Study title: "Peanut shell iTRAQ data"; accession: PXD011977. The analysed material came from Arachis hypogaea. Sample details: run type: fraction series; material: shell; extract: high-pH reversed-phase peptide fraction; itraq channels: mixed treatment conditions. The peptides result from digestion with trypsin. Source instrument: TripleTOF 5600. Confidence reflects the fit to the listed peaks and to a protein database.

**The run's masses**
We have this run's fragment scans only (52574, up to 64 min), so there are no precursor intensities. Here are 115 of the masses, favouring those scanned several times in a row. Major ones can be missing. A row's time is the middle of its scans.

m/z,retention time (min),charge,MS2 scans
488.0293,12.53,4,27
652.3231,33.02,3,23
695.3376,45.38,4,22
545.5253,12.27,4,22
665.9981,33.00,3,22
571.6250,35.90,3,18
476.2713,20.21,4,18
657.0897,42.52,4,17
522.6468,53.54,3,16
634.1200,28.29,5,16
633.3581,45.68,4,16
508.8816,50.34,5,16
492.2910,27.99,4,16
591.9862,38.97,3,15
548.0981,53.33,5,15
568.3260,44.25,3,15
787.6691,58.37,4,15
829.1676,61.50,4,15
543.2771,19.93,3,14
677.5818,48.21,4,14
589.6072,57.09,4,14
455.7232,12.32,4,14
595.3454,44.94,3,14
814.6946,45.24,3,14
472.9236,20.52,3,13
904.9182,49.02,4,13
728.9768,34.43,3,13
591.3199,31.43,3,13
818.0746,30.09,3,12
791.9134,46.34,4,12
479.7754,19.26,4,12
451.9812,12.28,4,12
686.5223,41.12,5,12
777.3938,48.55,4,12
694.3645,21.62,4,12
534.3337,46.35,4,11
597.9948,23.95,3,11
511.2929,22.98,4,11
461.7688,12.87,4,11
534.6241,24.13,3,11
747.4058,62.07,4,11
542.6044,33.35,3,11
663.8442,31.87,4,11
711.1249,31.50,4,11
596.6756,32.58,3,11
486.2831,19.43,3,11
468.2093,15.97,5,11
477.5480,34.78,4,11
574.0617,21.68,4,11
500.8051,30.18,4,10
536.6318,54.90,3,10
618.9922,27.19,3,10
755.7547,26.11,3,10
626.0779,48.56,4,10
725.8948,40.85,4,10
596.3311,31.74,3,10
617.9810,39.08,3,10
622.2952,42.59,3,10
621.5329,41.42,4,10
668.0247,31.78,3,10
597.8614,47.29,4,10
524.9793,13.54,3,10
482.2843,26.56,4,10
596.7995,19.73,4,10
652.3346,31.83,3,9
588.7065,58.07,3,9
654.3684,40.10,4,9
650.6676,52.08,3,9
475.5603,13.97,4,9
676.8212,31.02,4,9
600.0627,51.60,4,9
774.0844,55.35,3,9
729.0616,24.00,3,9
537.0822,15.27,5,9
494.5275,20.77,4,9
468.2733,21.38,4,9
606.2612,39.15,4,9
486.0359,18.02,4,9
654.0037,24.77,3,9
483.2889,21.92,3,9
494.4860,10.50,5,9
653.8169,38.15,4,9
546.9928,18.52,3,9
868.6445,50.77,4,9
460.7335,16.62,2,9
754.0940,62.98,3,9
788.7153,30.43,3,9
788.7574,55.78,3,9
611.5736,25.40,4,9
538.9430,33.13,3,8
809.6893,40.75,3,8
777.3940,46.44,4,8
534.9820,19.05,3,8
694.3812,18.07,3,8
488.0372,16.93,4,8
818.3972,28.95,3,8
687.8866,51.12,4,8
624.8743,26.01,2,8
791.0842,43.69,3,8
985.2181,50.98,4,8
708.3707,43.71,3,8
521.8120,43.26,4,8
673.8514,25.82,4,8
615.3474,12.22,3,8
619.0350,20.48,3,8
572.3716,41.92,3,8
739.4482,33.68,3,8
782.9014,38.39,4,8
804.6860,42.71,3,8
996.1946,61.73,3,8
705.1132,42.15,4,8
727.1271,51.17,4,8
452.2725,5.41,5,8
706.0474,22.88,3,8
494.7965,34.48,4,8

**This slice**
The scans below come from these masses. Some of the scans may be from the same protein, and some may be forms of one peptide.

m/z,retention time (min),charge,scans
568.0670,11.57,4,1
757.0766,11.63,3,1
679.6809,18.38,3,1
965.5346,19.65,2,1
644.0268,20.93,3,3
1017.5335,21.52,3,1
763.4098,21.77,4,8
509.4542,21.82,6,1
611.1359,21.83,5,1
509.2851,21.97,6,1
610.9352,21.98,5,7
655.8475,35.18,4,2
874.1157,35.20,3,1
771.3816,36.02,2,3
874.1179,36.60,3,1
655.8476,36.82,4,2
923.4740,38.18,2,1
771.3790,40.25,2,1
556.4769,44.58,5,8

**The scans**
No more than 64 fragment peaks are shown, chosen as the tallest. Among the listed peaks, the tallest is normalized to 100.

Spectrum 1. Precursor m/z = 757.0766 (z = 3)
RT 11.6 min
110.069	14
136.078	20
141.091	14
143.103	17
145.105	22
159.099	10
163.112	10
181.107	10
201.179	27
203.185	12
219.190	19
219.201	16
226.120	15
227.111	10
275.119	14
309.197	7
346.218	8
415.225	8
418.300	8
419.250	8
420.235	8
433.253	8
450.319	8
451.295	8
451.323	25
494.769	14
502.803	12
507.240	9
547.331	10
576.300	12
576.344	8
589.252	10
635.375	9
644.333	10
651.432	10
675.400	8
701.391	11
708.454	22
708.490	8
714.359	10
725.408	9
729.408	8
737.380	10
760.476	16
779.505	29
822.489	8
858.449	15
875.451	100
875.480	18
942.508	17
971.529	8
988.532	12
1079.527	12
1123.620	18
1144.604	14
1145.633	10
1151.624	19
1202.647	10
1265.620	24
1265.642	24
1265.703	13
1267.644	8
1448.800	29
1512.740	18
Match: [iTRAQ8plex]-N[Deamidated]RSPDIYNPQAGSLK[iTRAQ8plex] (very likely)
Peak annotations:
451.323  y1
651.432  y3
708.454  y4
502.803  y7²⁺
420.235  b1
576.344  b2
875.451  b5
988.532  b6
494.769  b6²⁺
576.300  b7²⁺
1265.642  b8
346.218  y4-NH3²⁺
635.375  a3
136.078  immonium Y

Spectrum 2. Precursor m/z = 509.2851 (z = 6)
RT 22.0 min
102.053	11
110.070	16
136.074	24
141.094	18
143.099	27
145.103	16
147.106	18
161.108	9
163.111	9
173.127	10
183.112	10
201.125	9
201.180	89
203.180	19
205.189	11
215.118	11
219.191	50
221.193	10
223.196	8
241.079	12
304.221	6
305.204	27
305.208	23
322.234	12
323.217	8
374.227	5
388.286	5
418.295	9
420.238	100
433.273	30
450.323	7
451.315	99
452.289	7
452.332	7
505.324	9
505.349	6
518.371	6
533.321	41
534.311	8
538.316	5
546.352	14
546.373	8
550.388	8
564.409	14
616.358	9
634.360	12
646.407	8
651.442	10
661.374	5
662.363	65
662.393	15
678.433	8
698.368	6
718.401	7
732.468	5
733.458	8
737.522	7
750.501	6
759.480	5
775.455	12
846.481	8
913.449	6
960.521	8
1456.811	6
Match: [iTRAQ8plex]-QIVQNLRGENESEEEGAIVTVK[iTRAQ8plex] (very likely); or [iTRAQ8plex]-QIVQNLRGENESEEQGAIVTVK[iTRAQ8plex] picked at isotope +1 (long shot)
More than one sequence is compatible with the scan.
Peak annotations, taking the likeliest candidate:
451.315  y1
550.388  y2
651.442  y3
750.501  y4
433.273  b1
546.352  b2
1456.811  b10
616.358  y9-H2O²⁺

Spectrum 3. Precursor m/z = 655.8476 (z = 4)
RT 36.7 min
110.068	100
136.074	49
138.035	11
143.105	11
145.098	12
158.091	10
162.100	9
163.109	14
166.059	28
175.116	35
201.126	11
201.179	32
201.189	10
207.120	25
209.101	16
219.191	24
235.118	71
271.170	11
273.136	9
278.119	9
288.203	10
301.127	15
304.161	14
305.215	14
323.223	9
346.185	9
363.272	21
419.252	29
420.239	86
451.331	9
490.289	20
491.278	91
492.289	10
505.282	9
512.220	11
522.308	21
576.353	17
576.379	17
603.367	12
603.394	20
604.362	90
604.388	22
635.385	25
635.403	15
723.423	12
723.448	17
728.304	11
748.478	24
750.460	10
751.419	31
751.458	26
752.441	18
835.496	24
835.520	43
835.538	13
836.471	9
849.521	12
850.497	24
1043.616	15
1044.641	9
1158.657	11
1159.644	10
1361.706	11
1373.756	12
Match: [iTRAQ8plex]-N[Deamidated]ALFVPHYNTNAHSIIYALR picked at isotope +1 (likely); or [iTRAQ8plex]-N[Deamidated]ALFVPHYNTN[Deamidated]AHSIIYALR (long shot)
Either deamidation, or the instrument picked a heavier isotope.
Peak annotations, taking the likeliest candidate:
175.116  y1
288.203  y2
522.308  y4
635.385  y5
748.478  y6
835.496  y7
1043.616  y9
420.239  b1
491.278  b2
604.362  b3
751.419  b4
850.497  b5
1361.706  b9
158.091  y1-NH3
505.282  y4-NH3
136.074  immonium Y
305.215  intact tag

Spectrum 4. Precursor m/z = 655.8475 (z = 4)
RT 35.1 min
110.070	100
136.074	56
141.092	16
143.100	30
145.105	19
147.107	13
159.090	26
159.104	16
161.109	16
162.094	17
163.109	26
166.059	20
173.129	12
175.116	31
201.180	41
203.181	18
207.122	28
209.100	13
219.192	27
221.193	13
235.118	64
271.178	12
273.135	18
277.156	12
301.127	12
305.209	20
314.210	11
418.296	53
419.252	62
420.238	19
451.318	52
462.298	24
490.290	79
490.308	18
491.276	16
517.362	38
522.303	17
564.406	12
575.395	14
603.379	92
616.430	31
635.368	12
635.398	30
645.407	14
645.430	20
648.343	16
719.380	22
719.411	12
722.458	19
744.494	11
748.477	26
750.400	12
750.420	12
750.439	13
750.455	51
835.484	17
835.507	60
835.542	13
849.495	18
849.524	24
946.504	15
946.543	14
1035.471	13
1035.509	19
Match: [iTRAQ8plex]-NALFVPHYNTN[Deamidated]AHSIIYALR picked at isotope +1 (toss-up); or [iTRAQ8plex]-NALFVPHYN[Deamidated]TNAHSIIYALR picked at isotope +1 (long shot); or [iTRAQ8plex]-NALFVPHYN[Deamidated]TN[Deamidated]AHSIIYALR (long shot)
Either deamidation, or the instrument picked a heavier isotope.
Peak annotations, taking the likeliest candidate:
175.116  y1
522.303  y4
635.398  y5
748.477  y6
835.507  y7
419.252  b1
490.290  b2
603.379  b3
750.439  b4
849.524  b5
271.178  y2-NH3
462.298  a2
314.210  internal-SII
110.070  immonium H
136.074  immonium Y

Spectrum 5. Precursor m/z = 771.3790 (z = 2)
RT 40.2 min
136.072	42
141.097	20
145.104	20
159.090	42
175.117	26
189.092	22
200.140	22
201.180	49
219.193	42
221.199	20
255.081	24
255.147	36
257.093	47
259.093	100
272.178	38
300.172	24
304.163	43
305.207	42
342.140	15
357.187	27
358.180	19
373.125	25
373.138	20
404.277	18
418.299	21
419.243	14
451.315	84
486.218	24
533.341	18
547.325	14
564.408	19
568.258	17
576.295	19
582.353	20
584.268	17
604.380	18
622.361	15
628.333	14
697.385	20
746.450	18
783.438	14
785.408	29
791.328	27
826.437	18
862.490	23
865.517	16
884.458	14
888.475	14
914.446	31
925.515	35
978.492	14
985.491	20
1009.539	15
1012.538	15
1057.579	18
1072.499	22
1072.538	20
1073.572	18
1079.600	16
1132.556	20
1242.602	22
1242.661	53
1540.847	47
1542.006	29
Match: WLGLSAEYGNLYR (near certain)
Peak annotations:
175.117  y1
785.408  y6
914.446  y7
985.491  y8
1072.499  y9
1242.602  y11
300.172  b2
357.187  b3
628.333  b6
272.178  a2
136.072  immonium Y
159.090  immonium W

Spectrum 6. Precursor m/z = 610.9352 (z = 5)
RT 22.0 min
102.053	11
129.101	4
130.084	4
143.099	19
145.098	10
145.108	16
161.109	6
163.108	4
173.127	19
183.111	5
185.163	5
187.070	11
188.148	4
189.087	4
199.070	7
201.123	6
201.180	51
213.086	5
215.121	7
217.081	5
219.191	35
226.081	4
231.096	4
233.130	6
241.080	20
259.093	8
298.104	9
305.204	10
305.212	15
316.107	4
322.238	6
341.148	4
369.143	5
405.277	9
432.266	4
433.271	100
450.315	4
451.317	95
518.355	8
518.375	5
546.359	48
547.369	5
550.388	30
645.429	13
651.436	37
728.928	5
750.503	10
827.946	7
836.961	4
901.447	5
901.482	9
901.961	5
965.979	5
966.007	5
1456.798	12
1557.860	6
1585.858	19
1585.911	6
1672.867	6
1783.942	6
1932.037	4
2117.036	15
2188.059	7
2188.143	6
The same neutral mass as scan 2, at another charge and at about the same time. Shared peaks include that scan's b1, b2, b10, y1, y2, y3 and y4.
Match: [iTRAQ8plex]-QIVQNLRGENESEEEGAIVTVK[iTRAQ8plex] (very likely)
Peak annotations:
451.317  y1
550.388  y2
651.436  y3
750.503  y4
433.271  b1
546.359  b2
645.429  b3
1456.798  b10
1585.858  b11
1672.867  b12
836.961  b12²⁺
901.482  b13²⁺
965.979  b14²⁺
2117.036  b16
2188.059  b17
827.946  b12-H2O²⁺
1783.942  b13-H2O
405.277  a1
518.355  a2
1557.860  a11
173.127  internal-VT-CO
183.111  internal-VT-H2O
187.070  internal-GE
189.087  internal-ES-CO
199.070  internal-ES-H2O
201.123  internal-VT
217.081  internal-ES
231.096  internal-EE-CO
241.080  internal-EE-H2O
259.093  internal-EE
305.212  intact tag

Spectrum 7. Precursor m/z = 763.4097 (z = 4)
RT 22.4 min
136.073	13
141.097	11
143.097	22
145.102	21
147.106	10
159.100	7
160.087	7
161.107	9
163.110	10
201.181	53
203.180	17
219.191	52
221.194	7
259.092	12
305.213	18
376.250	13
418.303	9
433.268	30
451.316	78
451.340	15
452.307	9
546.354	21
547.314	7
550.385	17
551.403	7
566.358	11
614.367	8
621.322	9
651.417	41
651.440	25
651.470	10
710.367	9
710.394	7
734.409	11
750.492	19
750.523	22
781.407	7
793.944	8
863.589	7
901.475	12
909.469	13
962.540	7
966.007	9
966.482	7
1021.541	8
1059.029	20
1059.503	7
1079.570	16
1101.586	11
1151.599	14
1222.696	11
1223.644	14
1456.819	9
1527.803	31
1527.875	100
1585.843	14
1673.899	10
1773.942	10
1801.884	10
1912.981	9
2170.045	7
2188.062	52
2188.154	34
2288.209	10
Same neutral mass as scan 6, at another charge and at about the same time. Shared peaks include that scan's b10, b11, b13²⁺, b17, y1, y2, y3 and y4.
Match: [iTRAQ8plex]-QIVQNLRGENESEEEGAIVTVK[iTRAQ8plex] (near certain)
Peak annotations:
451.316  y1
550.385  y2
651.440  y3
750.492  y4
863.589  y5
433.268  b1
546.354  b2
1456.819  b10
1585.843  b11
901.475  b13²⁺
966.007  b14²⁺
1059.029  b16²⁺
2188.062  b17
1912.981  b14-H2O
2170.045  b17-H2O
305.213  intact tag

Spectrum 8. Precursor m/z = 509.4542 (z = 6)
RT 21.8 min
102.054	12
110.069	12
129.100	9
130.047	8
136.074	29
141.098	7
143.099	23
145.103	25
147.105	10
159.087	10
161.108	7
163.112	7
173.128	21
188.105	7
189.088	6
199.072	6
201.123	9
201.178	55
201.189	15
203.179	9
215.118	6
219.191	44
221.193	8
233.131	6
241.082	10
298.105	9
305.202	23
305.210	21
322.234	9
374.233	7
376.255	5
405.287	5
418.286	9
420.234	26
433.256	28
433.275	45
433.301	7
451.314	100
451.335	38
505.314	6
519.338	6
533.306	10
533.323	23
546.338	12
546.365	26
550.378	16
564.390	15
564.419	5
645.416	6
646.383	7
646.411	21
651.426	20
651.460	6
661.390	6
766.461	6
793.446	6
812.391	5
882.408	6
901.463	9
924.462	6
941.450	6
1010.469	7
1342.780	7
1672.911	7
Match: [iTRAQ8plex]-QIVQNLRGENESEEQGAIVTVK[iTRAQ8plex] picked at isotope +2 (likely)
Peak annotations:
451.314  y1
550.378  y2
651.426  y3
433.275  b1
546.365  b2
645.416  b3
1342.780  b9
793.446  b11²⁺
1672.911  b12
901.463  b13²⁺
102.054  immonium E
305.210  intact tag

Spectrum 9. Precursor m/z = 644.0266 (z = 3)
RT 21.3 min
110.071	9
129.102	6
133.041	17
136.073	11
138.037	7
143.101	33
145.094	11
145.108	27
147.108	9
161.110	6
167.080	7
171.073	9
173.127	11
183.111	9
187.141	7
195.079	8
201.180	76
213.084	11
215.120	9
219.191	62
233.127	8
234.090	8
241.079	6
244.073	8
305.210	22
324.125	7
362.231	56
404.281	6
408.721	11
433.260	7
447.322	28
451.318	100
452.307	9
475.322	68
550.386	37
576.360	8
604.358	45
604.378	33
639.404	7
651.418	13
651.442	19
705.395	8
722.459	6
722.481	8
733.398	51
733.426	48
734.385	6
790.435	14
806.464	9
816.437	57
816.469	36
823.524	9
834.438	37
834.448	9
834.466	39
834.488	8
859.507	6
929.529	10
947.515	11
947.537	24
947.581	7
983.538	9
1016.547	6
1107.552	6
Match: [iTRAQ8plex]-GIEETIC[Carbamidomethyl]TATVK[iTRAQ8plex] (near certain)
Peak annotations:
451.318  y1
550.386  y2
651.442  y3
722.481  y4
823.524  y5
983.538  y6
362.231  b1
475.322  b2
604.358  b3
733.398  b4
834.448  b5
947.537  b6
1107.552  b7
816.437  b5-H2O
929.529  b6-H2O
447.322  a2
576.360  a3
305.210  intact tag

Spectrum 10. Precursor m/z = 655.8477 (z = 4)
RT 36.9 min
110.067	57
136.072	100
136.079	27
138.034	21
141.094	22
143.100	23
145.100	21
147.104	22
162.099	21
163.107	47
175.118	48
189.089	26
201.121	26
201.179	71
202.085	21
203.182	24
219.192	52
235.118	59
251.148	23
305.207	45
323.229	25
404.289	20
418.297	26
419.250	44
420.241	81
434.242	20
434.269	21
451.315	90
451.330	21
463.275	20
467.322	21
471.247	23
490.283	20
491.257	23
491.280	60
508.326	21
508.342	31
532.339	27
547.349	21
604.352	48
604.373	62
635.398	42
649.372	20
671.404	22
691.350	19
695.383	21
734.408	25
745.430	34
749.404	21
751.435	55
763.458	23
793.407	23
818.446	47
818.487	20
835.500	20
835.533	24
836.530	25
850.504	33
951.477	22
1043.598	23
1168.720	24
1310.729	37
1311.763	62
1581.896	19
Match: [iTRAQ8plex]-N[Deamidated]ALFVPHYNTNAHSIIYALR picked at isotope +1 (toss-up); or [iTRAQ8plex]-N[Deamidated]ALFVPHYNTN[Deamidated]AHSIIYALR (long shot); or [iTRAQ8plex]-N[Deamidated]ALFVPHYN[Deamidated]TNAHSIIYALR (long shot)
Peak annotations, taking the likeliest candidate:
175.118  y1
635.398  y5
835.500  y7
1043.598  y9
420.241  b1
491.280  b2
604.352  b3
751.435  b4
850.504  b5
818.487  y7-NH3
734.408  b4-NH3
463.275  a2

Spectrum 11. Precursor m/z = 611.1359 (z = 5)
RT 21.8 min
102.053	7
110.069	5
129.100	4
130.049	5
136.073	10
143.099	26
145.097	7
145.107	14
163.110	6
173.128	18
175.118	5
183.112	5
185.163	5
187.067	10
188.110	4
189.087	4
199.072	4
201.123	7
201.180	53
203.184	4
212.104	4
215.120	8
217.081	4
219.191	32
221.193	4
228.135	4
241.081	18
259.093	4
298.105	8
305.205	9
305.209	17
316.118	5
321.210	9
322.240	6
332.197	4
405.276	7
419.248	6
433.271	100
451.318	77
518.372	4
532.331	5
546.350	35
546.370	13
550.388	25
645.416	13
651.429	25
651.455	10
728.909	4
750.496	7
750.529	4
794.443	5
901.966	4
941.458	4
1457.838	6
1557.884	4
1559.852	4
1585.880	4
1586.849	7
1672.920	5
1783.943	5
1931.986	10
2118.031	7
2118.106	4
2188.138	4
Match: [iTRAQ8plex]-QIVQNLRGEN[Deamidated]ESEEQGAIVTVK[iTRAQ8plex] picked at isotope +1 (likely)
Peak annotations:
451.318  y1
550.388  y2
651.429  y3
750.496  y4
433.271  b1
546.350  b2
645.416  b3
1586.849  b11
901.966  b13²⁺
1931.986  b14
405.276  a1
173.128  internal-VT-CO
183.112  internal-VT-H2O
189.087  internal-ES-CO
199.072  internal-ES-H2O
201.123  internal-VT
217.081  internal-ES
228.135  internal-VQ
241.081  internal-EE-H2O
259.093  internal-EE

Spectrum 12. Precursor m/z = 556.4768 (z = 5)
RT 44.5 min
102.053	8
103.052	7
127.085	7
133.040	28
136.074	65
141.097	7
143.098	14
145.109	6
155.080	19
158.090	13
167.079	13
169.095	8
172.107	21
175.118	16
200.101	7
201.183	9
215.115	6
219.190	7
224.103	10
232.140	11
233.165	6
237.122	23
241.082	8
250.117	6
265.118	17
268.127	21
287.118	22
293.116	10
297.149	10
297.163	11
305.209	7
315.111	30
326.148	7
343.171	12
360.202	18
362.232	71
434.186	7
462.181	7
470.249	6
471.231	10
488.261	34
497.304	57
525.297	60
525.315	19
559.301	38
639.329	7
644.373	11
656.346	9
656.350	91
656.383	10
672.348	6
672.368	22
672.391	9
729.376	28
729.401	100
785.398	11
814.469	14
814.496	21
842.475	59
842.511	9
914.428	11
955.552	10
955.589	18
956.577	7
Match: [iTRAQ8plex]-GYFGLIFPGC[Carbamidomethyl]PSTYEEPAQQGR (near certain)
Peak annotations:
175.118  y1
232.140  y2
360.202  y3
488.261  y4
559.301  y5
656.346  y6
785.398  y7
914.428  y8
362.232  b1
525.297  b2
672.368  b3
729.376  b4
842.475  b5
955.552  b6
158.090  y1-NH3
215.115  y2-NH3
343.171  y3-NH3
470.249  y4-H2O
471.231  y4-NH3
639.329  y6-NH3
497.304  a2
644.373  a3
127.085  internal-PG-CO
155.080  internal-PG
169.095  internal-PA
172.107  internal-AQ-CO
200.101  internal-AQ
237.122  internal-TY-CO
265.118  internal-TY
315.111  internal-PGC[Carbamidomethyl]
462.181  internal-FPGC[Carbamidomethyl]
136.074  immonium Y

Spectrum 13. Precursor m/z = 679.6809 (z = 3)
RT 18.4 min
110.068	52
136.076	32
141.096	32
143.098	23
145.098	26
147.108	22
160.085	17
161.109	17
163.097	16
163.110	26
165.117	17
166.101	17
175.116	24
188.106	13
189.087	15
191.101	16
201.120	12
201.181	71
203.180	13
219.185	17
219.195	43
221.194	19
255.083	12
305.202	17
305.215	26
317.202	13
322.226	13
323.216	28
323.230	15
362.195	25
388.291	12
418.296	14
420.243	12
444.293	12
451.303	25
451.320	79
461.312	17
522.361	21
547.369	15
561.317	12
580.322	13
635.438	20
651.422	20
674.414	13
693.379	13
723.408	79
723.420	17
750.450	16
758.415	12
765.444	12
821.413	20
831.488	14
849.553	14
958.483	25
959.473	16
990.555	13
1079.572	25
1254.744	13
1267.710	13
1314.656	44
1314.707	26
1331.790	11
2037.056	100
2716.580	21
Match: unknown

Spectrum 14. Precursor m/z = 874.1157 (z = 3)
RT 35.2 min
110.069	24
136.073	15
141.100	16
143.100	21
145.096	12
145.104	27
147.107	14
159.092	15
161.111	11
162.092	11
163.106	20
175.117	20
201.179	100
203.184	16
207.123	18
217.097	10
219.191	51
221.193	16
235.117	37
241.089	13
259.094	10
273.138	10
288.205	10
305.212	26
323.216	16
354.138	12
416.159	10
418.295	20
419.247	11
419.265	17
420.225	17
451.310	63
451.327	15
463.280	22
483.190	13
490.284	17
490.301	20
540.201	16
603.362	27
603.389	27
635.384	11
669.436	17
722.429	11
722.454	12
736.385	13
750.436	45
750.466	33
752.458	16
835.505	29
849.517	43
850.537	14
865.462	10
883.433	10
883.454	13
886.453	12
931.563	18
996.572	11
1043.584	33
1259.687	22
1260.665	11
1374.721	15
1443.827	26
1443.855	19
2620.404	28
Match: [iTRAQ8plex]-NALFVPHYN[Deamidated]TN[Deamidated]AHSIIYALR (very likely)
Peak annotations:
175.117  y1
288.205  y2
635.384  y5
835.505  y7
1043.584  y9
1259.687  y11
1374.721  y12
886.453  y15²⁺
490.301  b2
750.436  b4
849.517  b5
722.454  a4
2620.404  p
416.159  internal-HYN[Deamidated]
110.069  immonium H
136.073  immonium Y
305.212  intact tag

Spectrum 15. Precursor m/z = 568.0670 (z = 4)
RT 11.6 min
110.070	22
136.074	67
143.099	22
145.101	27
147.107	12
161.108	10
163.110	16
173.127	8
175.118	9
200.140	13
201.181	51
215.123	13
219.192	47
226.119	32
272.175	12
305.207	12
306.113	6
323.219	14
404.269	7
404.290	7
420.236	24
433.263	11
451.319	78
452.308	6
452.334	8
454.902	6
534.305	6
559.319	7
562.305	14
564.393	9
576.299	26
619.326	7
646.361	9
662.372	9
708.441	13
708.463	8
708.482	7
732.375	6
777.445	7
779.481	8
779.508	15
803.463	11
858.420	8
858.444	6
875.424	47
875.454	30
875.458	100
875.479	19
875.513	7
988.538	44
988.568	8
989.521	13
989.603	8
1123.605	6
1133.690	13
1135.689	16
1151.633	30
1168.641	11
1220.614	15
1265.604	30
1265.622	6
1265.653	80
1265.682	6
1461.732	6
The same neutral mass as scan 1, at another charge and at about the same time. Shared peaks include that scan's b1, b5, b6, b7²⁺, b8, y1 and y4.
Match: [iTRAQ8plex]-N[Deamidated]RSPDIYNPQAGSLK[iTRAQ8plex] (near certain)
Peak annotations:
451.319  y1
564.393  y2
708.463  y4
779.481  y5
420.236  b1
875.454  b5
988.538  b6
576.299  b7²⁺
1265.653  b8
559.319  b2-NH3
858.420  b5-NH3
136.074  immonium Y

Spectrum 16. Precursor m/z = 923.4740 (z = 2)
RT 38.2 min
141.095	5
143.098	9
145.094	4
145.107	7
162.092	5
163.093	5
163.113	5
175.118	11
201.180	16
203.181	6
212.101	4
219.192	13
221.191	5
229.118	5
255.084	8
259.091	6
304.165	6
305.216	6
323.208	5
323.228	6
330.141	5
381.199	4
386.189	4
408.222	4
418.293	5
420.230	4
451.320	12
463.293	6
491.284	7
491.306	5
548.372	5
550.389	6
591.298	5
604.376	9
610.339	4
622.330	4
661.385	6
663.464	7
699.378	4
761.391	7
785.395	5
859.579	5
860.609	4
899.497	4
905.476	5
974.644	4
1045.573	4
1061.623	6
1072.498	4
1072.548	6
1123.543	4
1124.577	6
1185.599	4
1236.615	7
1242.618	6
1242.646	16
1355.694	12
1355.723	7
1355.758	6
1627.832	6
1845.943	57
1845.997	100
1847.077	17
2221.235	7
Relative to scan 5, the neutral mass is about 304.19 Da heavier. Recurring here: scan 5's y1, y6, y9 and y11. Moved by the same mass: that scan's b2 to 604.376, b3 to 661.385.
Match: [iTRAQ8plex]-WLGLSAEYGNLYR (very likely)
Peak annotations:
175.118  y1
622.330  y5
785.395  y6
1072.498  y9
1185.599  y10
1242.618  y11
1355.694  y12
491.284  b1
604.376  b2
661.385  b3
463.293  a1

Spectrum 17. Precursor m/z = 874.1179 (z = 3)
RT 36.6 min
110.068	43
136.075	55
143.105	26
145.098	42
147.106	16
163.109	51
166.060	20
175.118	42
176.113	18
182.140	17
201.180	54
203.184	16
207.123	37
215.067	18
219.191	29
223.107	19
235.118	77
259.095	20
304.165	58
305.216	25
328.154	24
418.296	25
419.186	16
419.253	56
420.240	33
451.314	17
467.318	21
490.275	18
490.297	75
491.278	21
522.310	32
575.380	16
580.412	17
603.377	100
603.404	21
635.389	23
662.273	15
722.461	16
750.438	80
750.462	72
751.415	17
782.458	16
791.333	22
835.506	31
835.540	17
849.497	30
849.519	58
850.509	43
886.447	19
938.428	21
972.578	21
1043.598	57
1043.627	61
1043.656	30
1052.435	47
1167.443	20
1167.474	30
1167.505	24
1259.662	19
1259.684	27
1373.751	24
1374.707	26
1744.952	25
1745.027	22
Same precursor as scan 14. Recurring here: that scan's b5, y1, y5, y7, y9, y11, y12 and y15²⁺.
Match: [iTRAQ8plex]-NALFVPHYN[Deamidated]TN[Deamidated]AHSIIYALR (near certain)
Peak annotations:
175.118  y1
522.310  y4
635.389  y5
835.506  y7
972.578  y8
1043.598  y9
1259.684  y11
1374.707  y12
886.447  y15²⁺
419.253  b1
490.297  b2
603.377  b3
750.438  b4
849.519  b5
575.380  a3
110.068  immonium H
136.075  immonium Y

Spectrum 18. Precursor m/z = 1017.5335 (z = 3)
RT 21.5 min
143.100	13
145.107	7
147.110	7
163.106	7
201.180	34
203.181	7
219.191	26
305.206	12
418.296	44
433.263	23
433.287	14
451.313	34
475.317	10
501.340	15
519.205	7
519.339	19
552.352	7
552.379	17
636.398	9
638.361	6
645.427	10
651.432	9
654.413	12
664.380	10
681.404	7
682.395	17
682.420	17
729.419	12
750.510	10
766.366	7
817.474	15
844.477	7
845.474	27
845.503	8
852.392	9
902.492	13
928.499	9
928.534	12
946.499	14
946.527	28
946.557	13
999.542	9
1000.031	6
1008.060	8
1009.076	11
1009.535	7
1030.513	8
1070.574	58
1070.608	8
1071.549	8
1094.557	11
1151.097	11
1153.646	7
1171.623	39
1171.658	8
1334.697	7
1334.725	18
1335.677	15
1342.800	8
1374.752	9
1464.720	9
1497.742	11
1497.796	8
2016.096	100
Same neutral mass as scan 7, in a different charge state. Recurring here: that scan's b1, y1, y3 and y4.
Match: [iTRAQ8plex]-QIVQNLRGENESEEEGAIVTVK[iTRAQ8plex] (very likely)
Peak annotations:
451.313  y1
651.432  y3
750.510  y4
433.263  b1
645.427  b3
1342.800  b9
1030.513  b15²⁺
1094.557  b17²⁺
1151.097  b18²⁺

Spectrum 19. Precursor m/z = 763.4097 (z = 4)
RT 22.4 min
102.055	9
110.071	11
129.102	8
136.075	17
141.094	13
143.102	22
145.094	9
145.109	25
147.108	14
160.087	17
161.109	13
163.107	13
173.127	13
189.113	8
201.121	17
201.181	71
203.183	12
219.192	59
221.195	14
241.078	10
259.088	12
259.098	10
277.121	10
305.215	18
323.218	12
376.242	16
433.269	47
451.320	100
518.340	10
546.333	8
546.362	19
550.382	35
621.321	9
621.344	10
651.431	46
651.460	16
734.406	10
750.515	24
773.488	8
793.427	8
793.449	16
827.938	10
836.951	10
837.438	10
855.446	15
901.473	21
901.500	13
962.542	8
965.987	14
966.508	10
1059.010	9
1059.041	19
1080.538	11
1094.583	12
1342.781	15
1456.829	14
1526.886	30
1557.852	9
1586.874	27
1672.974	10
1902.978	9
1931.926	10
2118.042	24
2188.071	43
The same precursor as scan 7 and at about the same time. The peaks in common include scan 7's b10, b13²⁺, b14²⁺, b16²⁺, b17, y1, y2 and y3.
Match: [iTRAQ8plex]-QIVQNLRGENESEEEGAIVTVK[iTRAQ8plex] (near certain)
Peak annotations:
451.320  y1
550.382  y2
651.431  y3
750.515  y4
433.269  b1
546.362  b2
773.488  b4
1342.781  b9
1456.829  b10
793.427  b11²⁺
836.951  b12²⁺
901.473  b13²⁺
965.987  b14²⁺
1059.010  b16²⁺
2188.071  b17
827.938  b12-H2O²⁺
102.055  immonium E
305.215  intact tag

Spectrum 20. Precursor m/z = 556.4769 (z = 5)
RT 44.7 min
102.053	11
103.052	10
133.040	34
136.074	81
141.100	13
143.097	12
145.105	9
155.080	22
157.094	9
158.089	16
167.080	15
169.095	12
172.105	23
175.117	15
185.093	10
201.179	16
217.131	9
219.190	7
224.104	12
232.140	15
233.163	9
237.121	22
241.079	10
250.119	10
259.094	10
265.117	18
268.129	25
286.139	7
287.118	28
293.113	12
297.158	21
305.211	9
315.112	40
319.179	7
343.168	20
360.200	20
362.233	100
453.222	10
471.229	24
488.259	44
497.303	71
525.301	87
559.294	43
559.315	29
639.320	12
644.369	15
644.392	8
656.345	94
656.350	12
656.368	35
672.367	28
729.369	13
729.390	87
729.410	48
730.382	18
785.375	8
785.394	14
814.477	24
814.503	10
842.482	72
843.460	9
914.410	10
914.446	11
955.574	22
Same precursor as scan 12 and at about the same time. Shared peaks include scan 12's y1, y2, y3, y4, y5, y6, y7 and y8.
Match: [iTRAQ8plex]-GYFGLIFPGC[Carbamidomethyl]PSTYEEPAQQGR (near certain)
Peak annotations:
175.117  y1
232.140  y2
360.200  y3
488.259  y4
559.294  y5
656.345  y6
785.394  y7
914.446  y8
362.233  b1
525.301  b2
672.367  b3
729.390  b4
842.482  b5
955.574  b6
158.089  y1-NH3
343.168  y3-NH3
471.229  y4-NH3
639.320  y6-NH3
497.303  a2
644.369  a3
814.477  a5
185.093  internal-PS
259.094  internal-EE
265.117  internal-TY
268.129  internal-PST-H2O
286.139  internal-PST
293.113  internal-YE
297.158  internal-PAQ
315.112  internal-PGC[Carbamidomethyl]
136.074  immonium Y
305.211  intact tag

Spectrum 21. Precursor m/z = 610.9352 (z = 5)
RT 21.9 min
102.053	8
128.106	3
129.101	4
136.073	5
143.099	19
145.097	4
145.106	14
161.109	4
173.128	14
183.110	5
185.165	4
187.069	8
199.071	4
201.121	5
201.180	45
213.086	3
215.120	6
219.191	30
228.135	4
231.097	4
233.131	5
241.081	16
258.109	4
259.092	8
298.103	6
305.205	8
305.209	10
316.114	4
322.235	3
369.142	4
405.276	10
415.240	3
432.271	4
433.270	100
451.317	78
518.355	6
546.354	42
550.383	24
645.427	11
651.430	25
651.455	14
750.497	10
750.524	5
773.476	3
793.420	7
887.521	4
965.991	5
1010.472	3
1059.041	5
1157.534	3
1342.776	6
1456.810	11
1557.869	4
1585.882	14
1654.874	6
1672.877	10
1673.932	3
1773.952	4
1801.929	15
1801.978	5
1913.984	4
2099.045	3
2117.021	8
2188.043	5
The same precursor as scan 6 and at about the same time. Recurring here: that scan's b12, b14²⁺, b16, b17, y1, y2, y3 and y4.
Match: [iTRAQ8plex]-QIVQNLRGENESEEEGAIVTVK[iTRAQ8plex] (very likely)
Peak annotations:
451.317  y1
550.383  y2
651.430  y3
750.497  y4
433.270  b1
546.354  b2
645.427  b3
773.476  b4
887.521  b5
1342.776  b9
1456.810  b10
1585.882  b11
793.420  b11²⁺
1672.877  b12
1801.929  b13
965.991  b14²⁺
2117.021  b16
1059.041  b16²⁺
2188.043  b17
1654.874  b12-H2O
2099.045  b16-H2O
405.276  a1
518.355  a2
173.128  internal-VT-CO
183.110  internal-VT-H2O
187.069  internal-GE
201.121  internal-VT
228.135  internal-VQ
231.097  internal-EE-CO
241.081  internal-EE-H2O
258.109  internal-EGA
259.092  internal-EE
298.103  internal-EEG-H2O
316.114  internal-EEG
102.053  immonium E
305.209  intact tag

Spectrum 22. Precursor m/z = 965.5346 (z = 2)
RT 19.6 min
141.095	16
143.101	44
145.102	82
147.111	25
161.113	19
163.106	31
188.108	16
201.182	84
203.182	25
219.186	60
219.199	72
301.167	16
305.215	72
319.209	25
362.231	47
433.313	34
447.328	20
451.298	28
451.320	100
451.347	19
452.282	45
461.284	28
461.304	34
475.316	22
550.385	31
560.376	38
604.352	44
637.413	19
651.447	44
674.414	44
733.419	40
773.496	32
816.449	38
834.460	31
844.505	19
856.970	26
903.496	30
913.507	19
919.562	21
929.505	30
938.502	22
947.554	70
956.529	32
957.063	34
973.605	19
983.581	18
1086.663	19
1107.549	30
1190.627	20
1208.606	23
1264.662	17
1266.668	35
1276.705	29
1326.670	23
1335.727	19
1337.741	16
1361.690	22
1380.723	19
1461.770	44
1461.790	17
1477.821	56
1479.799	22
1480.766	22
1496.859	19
Same neutral mass as scan 9, in a different charge state, but 2 min earlier. Shared peaks include that scan's b2, b3, b5, b6, b7, y1, y2 and y3.
Match: [iTRAQ8plex]-GIEETIC[Carbamidomethyl]TATVK[iTRAQ8plex] (near certain)
Peak annotations:
451.320  y1
550.385  y2
651.447  y3
362.231  b1
475.316  b2
604.352  b3
834.460  b5
947.554  b6
1107.549  b7
1208.606  b8
1380.723  b10
816.449  b5-H2O
1461.770  b11-H2O
447.328  a2
956.529  p-H2O²⁺

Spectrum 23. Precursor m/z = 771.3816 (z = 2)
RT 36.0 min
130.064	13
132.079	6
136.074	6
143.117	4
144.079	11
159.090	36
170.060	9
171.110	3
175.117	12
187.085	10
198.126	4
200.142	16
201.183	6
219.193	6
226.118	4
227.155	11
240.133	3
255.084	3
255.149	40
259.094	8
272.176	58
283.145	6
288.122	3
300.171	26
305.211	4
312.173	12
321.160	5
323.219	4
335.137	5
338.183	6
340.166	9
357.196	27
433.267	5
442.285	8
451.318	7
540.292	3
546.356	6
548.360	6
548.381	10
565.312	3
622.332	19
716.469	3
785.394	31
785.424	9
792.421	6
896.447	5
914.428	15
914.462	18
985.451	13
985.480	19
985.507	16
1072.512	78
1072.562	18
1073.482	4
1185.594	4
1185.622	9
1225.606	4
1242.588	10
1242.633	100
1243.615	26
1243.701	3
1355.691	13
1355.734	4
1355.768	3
Same precursor as scan 5, but 4 min earlier. The peaks in common include that scan's b2, b3, y1, y6, y7, y8 and y9.
Match: WLGLSAEYGNLYR (near certain)
Peak annotations:
175.117  y1
338.183  y2
565.312  y4
622.332  y5
785.394  y6
914.428  y7
985.480  y8
1072.512  y9
1185.594  y10
1242.633  y11
1355.691  y12
300.171  b2
357.196  b3
321.160  y2-NH3
1225.606  y11-NH3
272.176  a2
288.122  internal-SAE
335.137  internal-YGN
136.074  immonium Y
159.090  immonium W

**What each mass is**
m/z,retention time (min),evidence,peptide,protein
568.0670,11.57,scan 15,[iTRAQ8plex]-N[Deamidated]RSPDIYNPQAGSLK[iTRAQ8plex],Arachin 6 (A1DZF0)
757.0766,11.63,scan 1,[iTRAQ8plex]-N[Deamidated]RSPDIYNPQAGSLK[iTRAQ8plex],Arachin 6 (A1DZF0)
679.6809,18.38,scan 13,unknown,-
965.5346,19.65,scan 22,[iTRAQ8plex]-GIEETIC[Carbamidomethyl]TATVK[iTRAQ8plex],Arachin 6 (A1DZF0)
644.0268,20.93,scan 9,[iTRAQ8plex]-GIEETIC[Carbamidomethyl]TATVK[iTRAQ8plex],Arachin 6 (A1DZF0)
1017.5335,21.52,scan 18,[iTRAQ8plex]-QIVQNLRGENESEEEGAIVTVK[iTRAQ8plex],Arachin 6 (A1DZF0) (or a close relative)
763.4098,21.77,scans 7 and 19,[iTRAQ8plex]-QIVQNLRGENESEEEGAIVTVK[iTRAQ8plex],Arachin 6 (A1DZF0) (or a close relative)
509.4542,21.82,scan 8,[iTRAQ8plex]-QIVQNLRGENESEEQGAIVTVK[iTRAQ8plex] picked at isotope +2 (uncertain),"Arachin 6 (A1DZF0), if the peptide is right"
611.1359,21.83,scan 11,[iTRAQ8plex]-QIVQNLRGEN[Deamidated]ESEEQGAIVTVK[iTRAQ8plex] picked at isotope +1 (uncertain),"Arachin 6 (A1DZF0), if the peptide is right"
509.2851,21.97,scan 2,[iTRAQ8plex]-QIVQNLRGENESEEEGAIVTVK[iTRAQ8plex],Arachin 6 (A1DZF0) (or a close relative)
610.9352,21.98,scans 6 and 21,[iTRAQ8plex]-QIVQNLRGENESEEEGAIVTVK[iTRAQ8plex],Arachin 6 (A1DZF0) (or a close relative)
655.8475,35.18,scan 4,[iTRAQ8plex]-NALFVPHYNTN[Deamidated]AHSIIYALR picked at isotope +1 (uncertain),Arachin 6 (A1DZF0)
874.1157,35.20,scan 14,[iTRAQ8plex]-NALFVPHYN[Deamidated]TN[Deamidated]AHSIIYALR,Arachin 6 (A1DZF0)
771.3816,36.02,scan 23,WLGLSAEYGNLYR,Arachin 6 (A1DZF0)
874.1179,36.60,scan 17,[iTRAQ8plex]-NALFVPHYN[Deamidated]TN[Deamidated]AHSIIYALR,Arachin 6 (A1DZF0)
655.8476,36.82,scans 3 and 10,[iTRAQ8plex]-N[Deamidated]ALFVPHYNTNAHSIIYALR picked at isotope +1 (uncertain),Arachin 6 (A1DZF0)
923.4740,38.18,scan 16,[iTRAQ8plex]-WLGLSAEYGNLYR,Arachin 6 (A1DZF0)
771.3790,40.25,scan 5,WLGLSAEYGNLYR,Arachin 6 (A1DZF0)
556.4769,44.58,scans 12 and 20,[iTRAQ8plex]-GYFGLIFPGC[Carbamidomethyl]PSTYEEPAQQGR,Arachin 6 (A1DZF0)

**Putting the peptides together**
- Scans 1, 2, 3, 4, 5, 6, 7, 9, 10, 12, 14, 15, 16, 17, 18, 19, 20, 21, 22 and 23: 6 peptides of Arachin 6 (A1DZF0). These scans cover residues 99-120, 279-300, 345-356, 362-376 and 388-420 of its 529 residues. 1 of the peptides could also come from a close relative. Scans 8 and 11 may belong here too.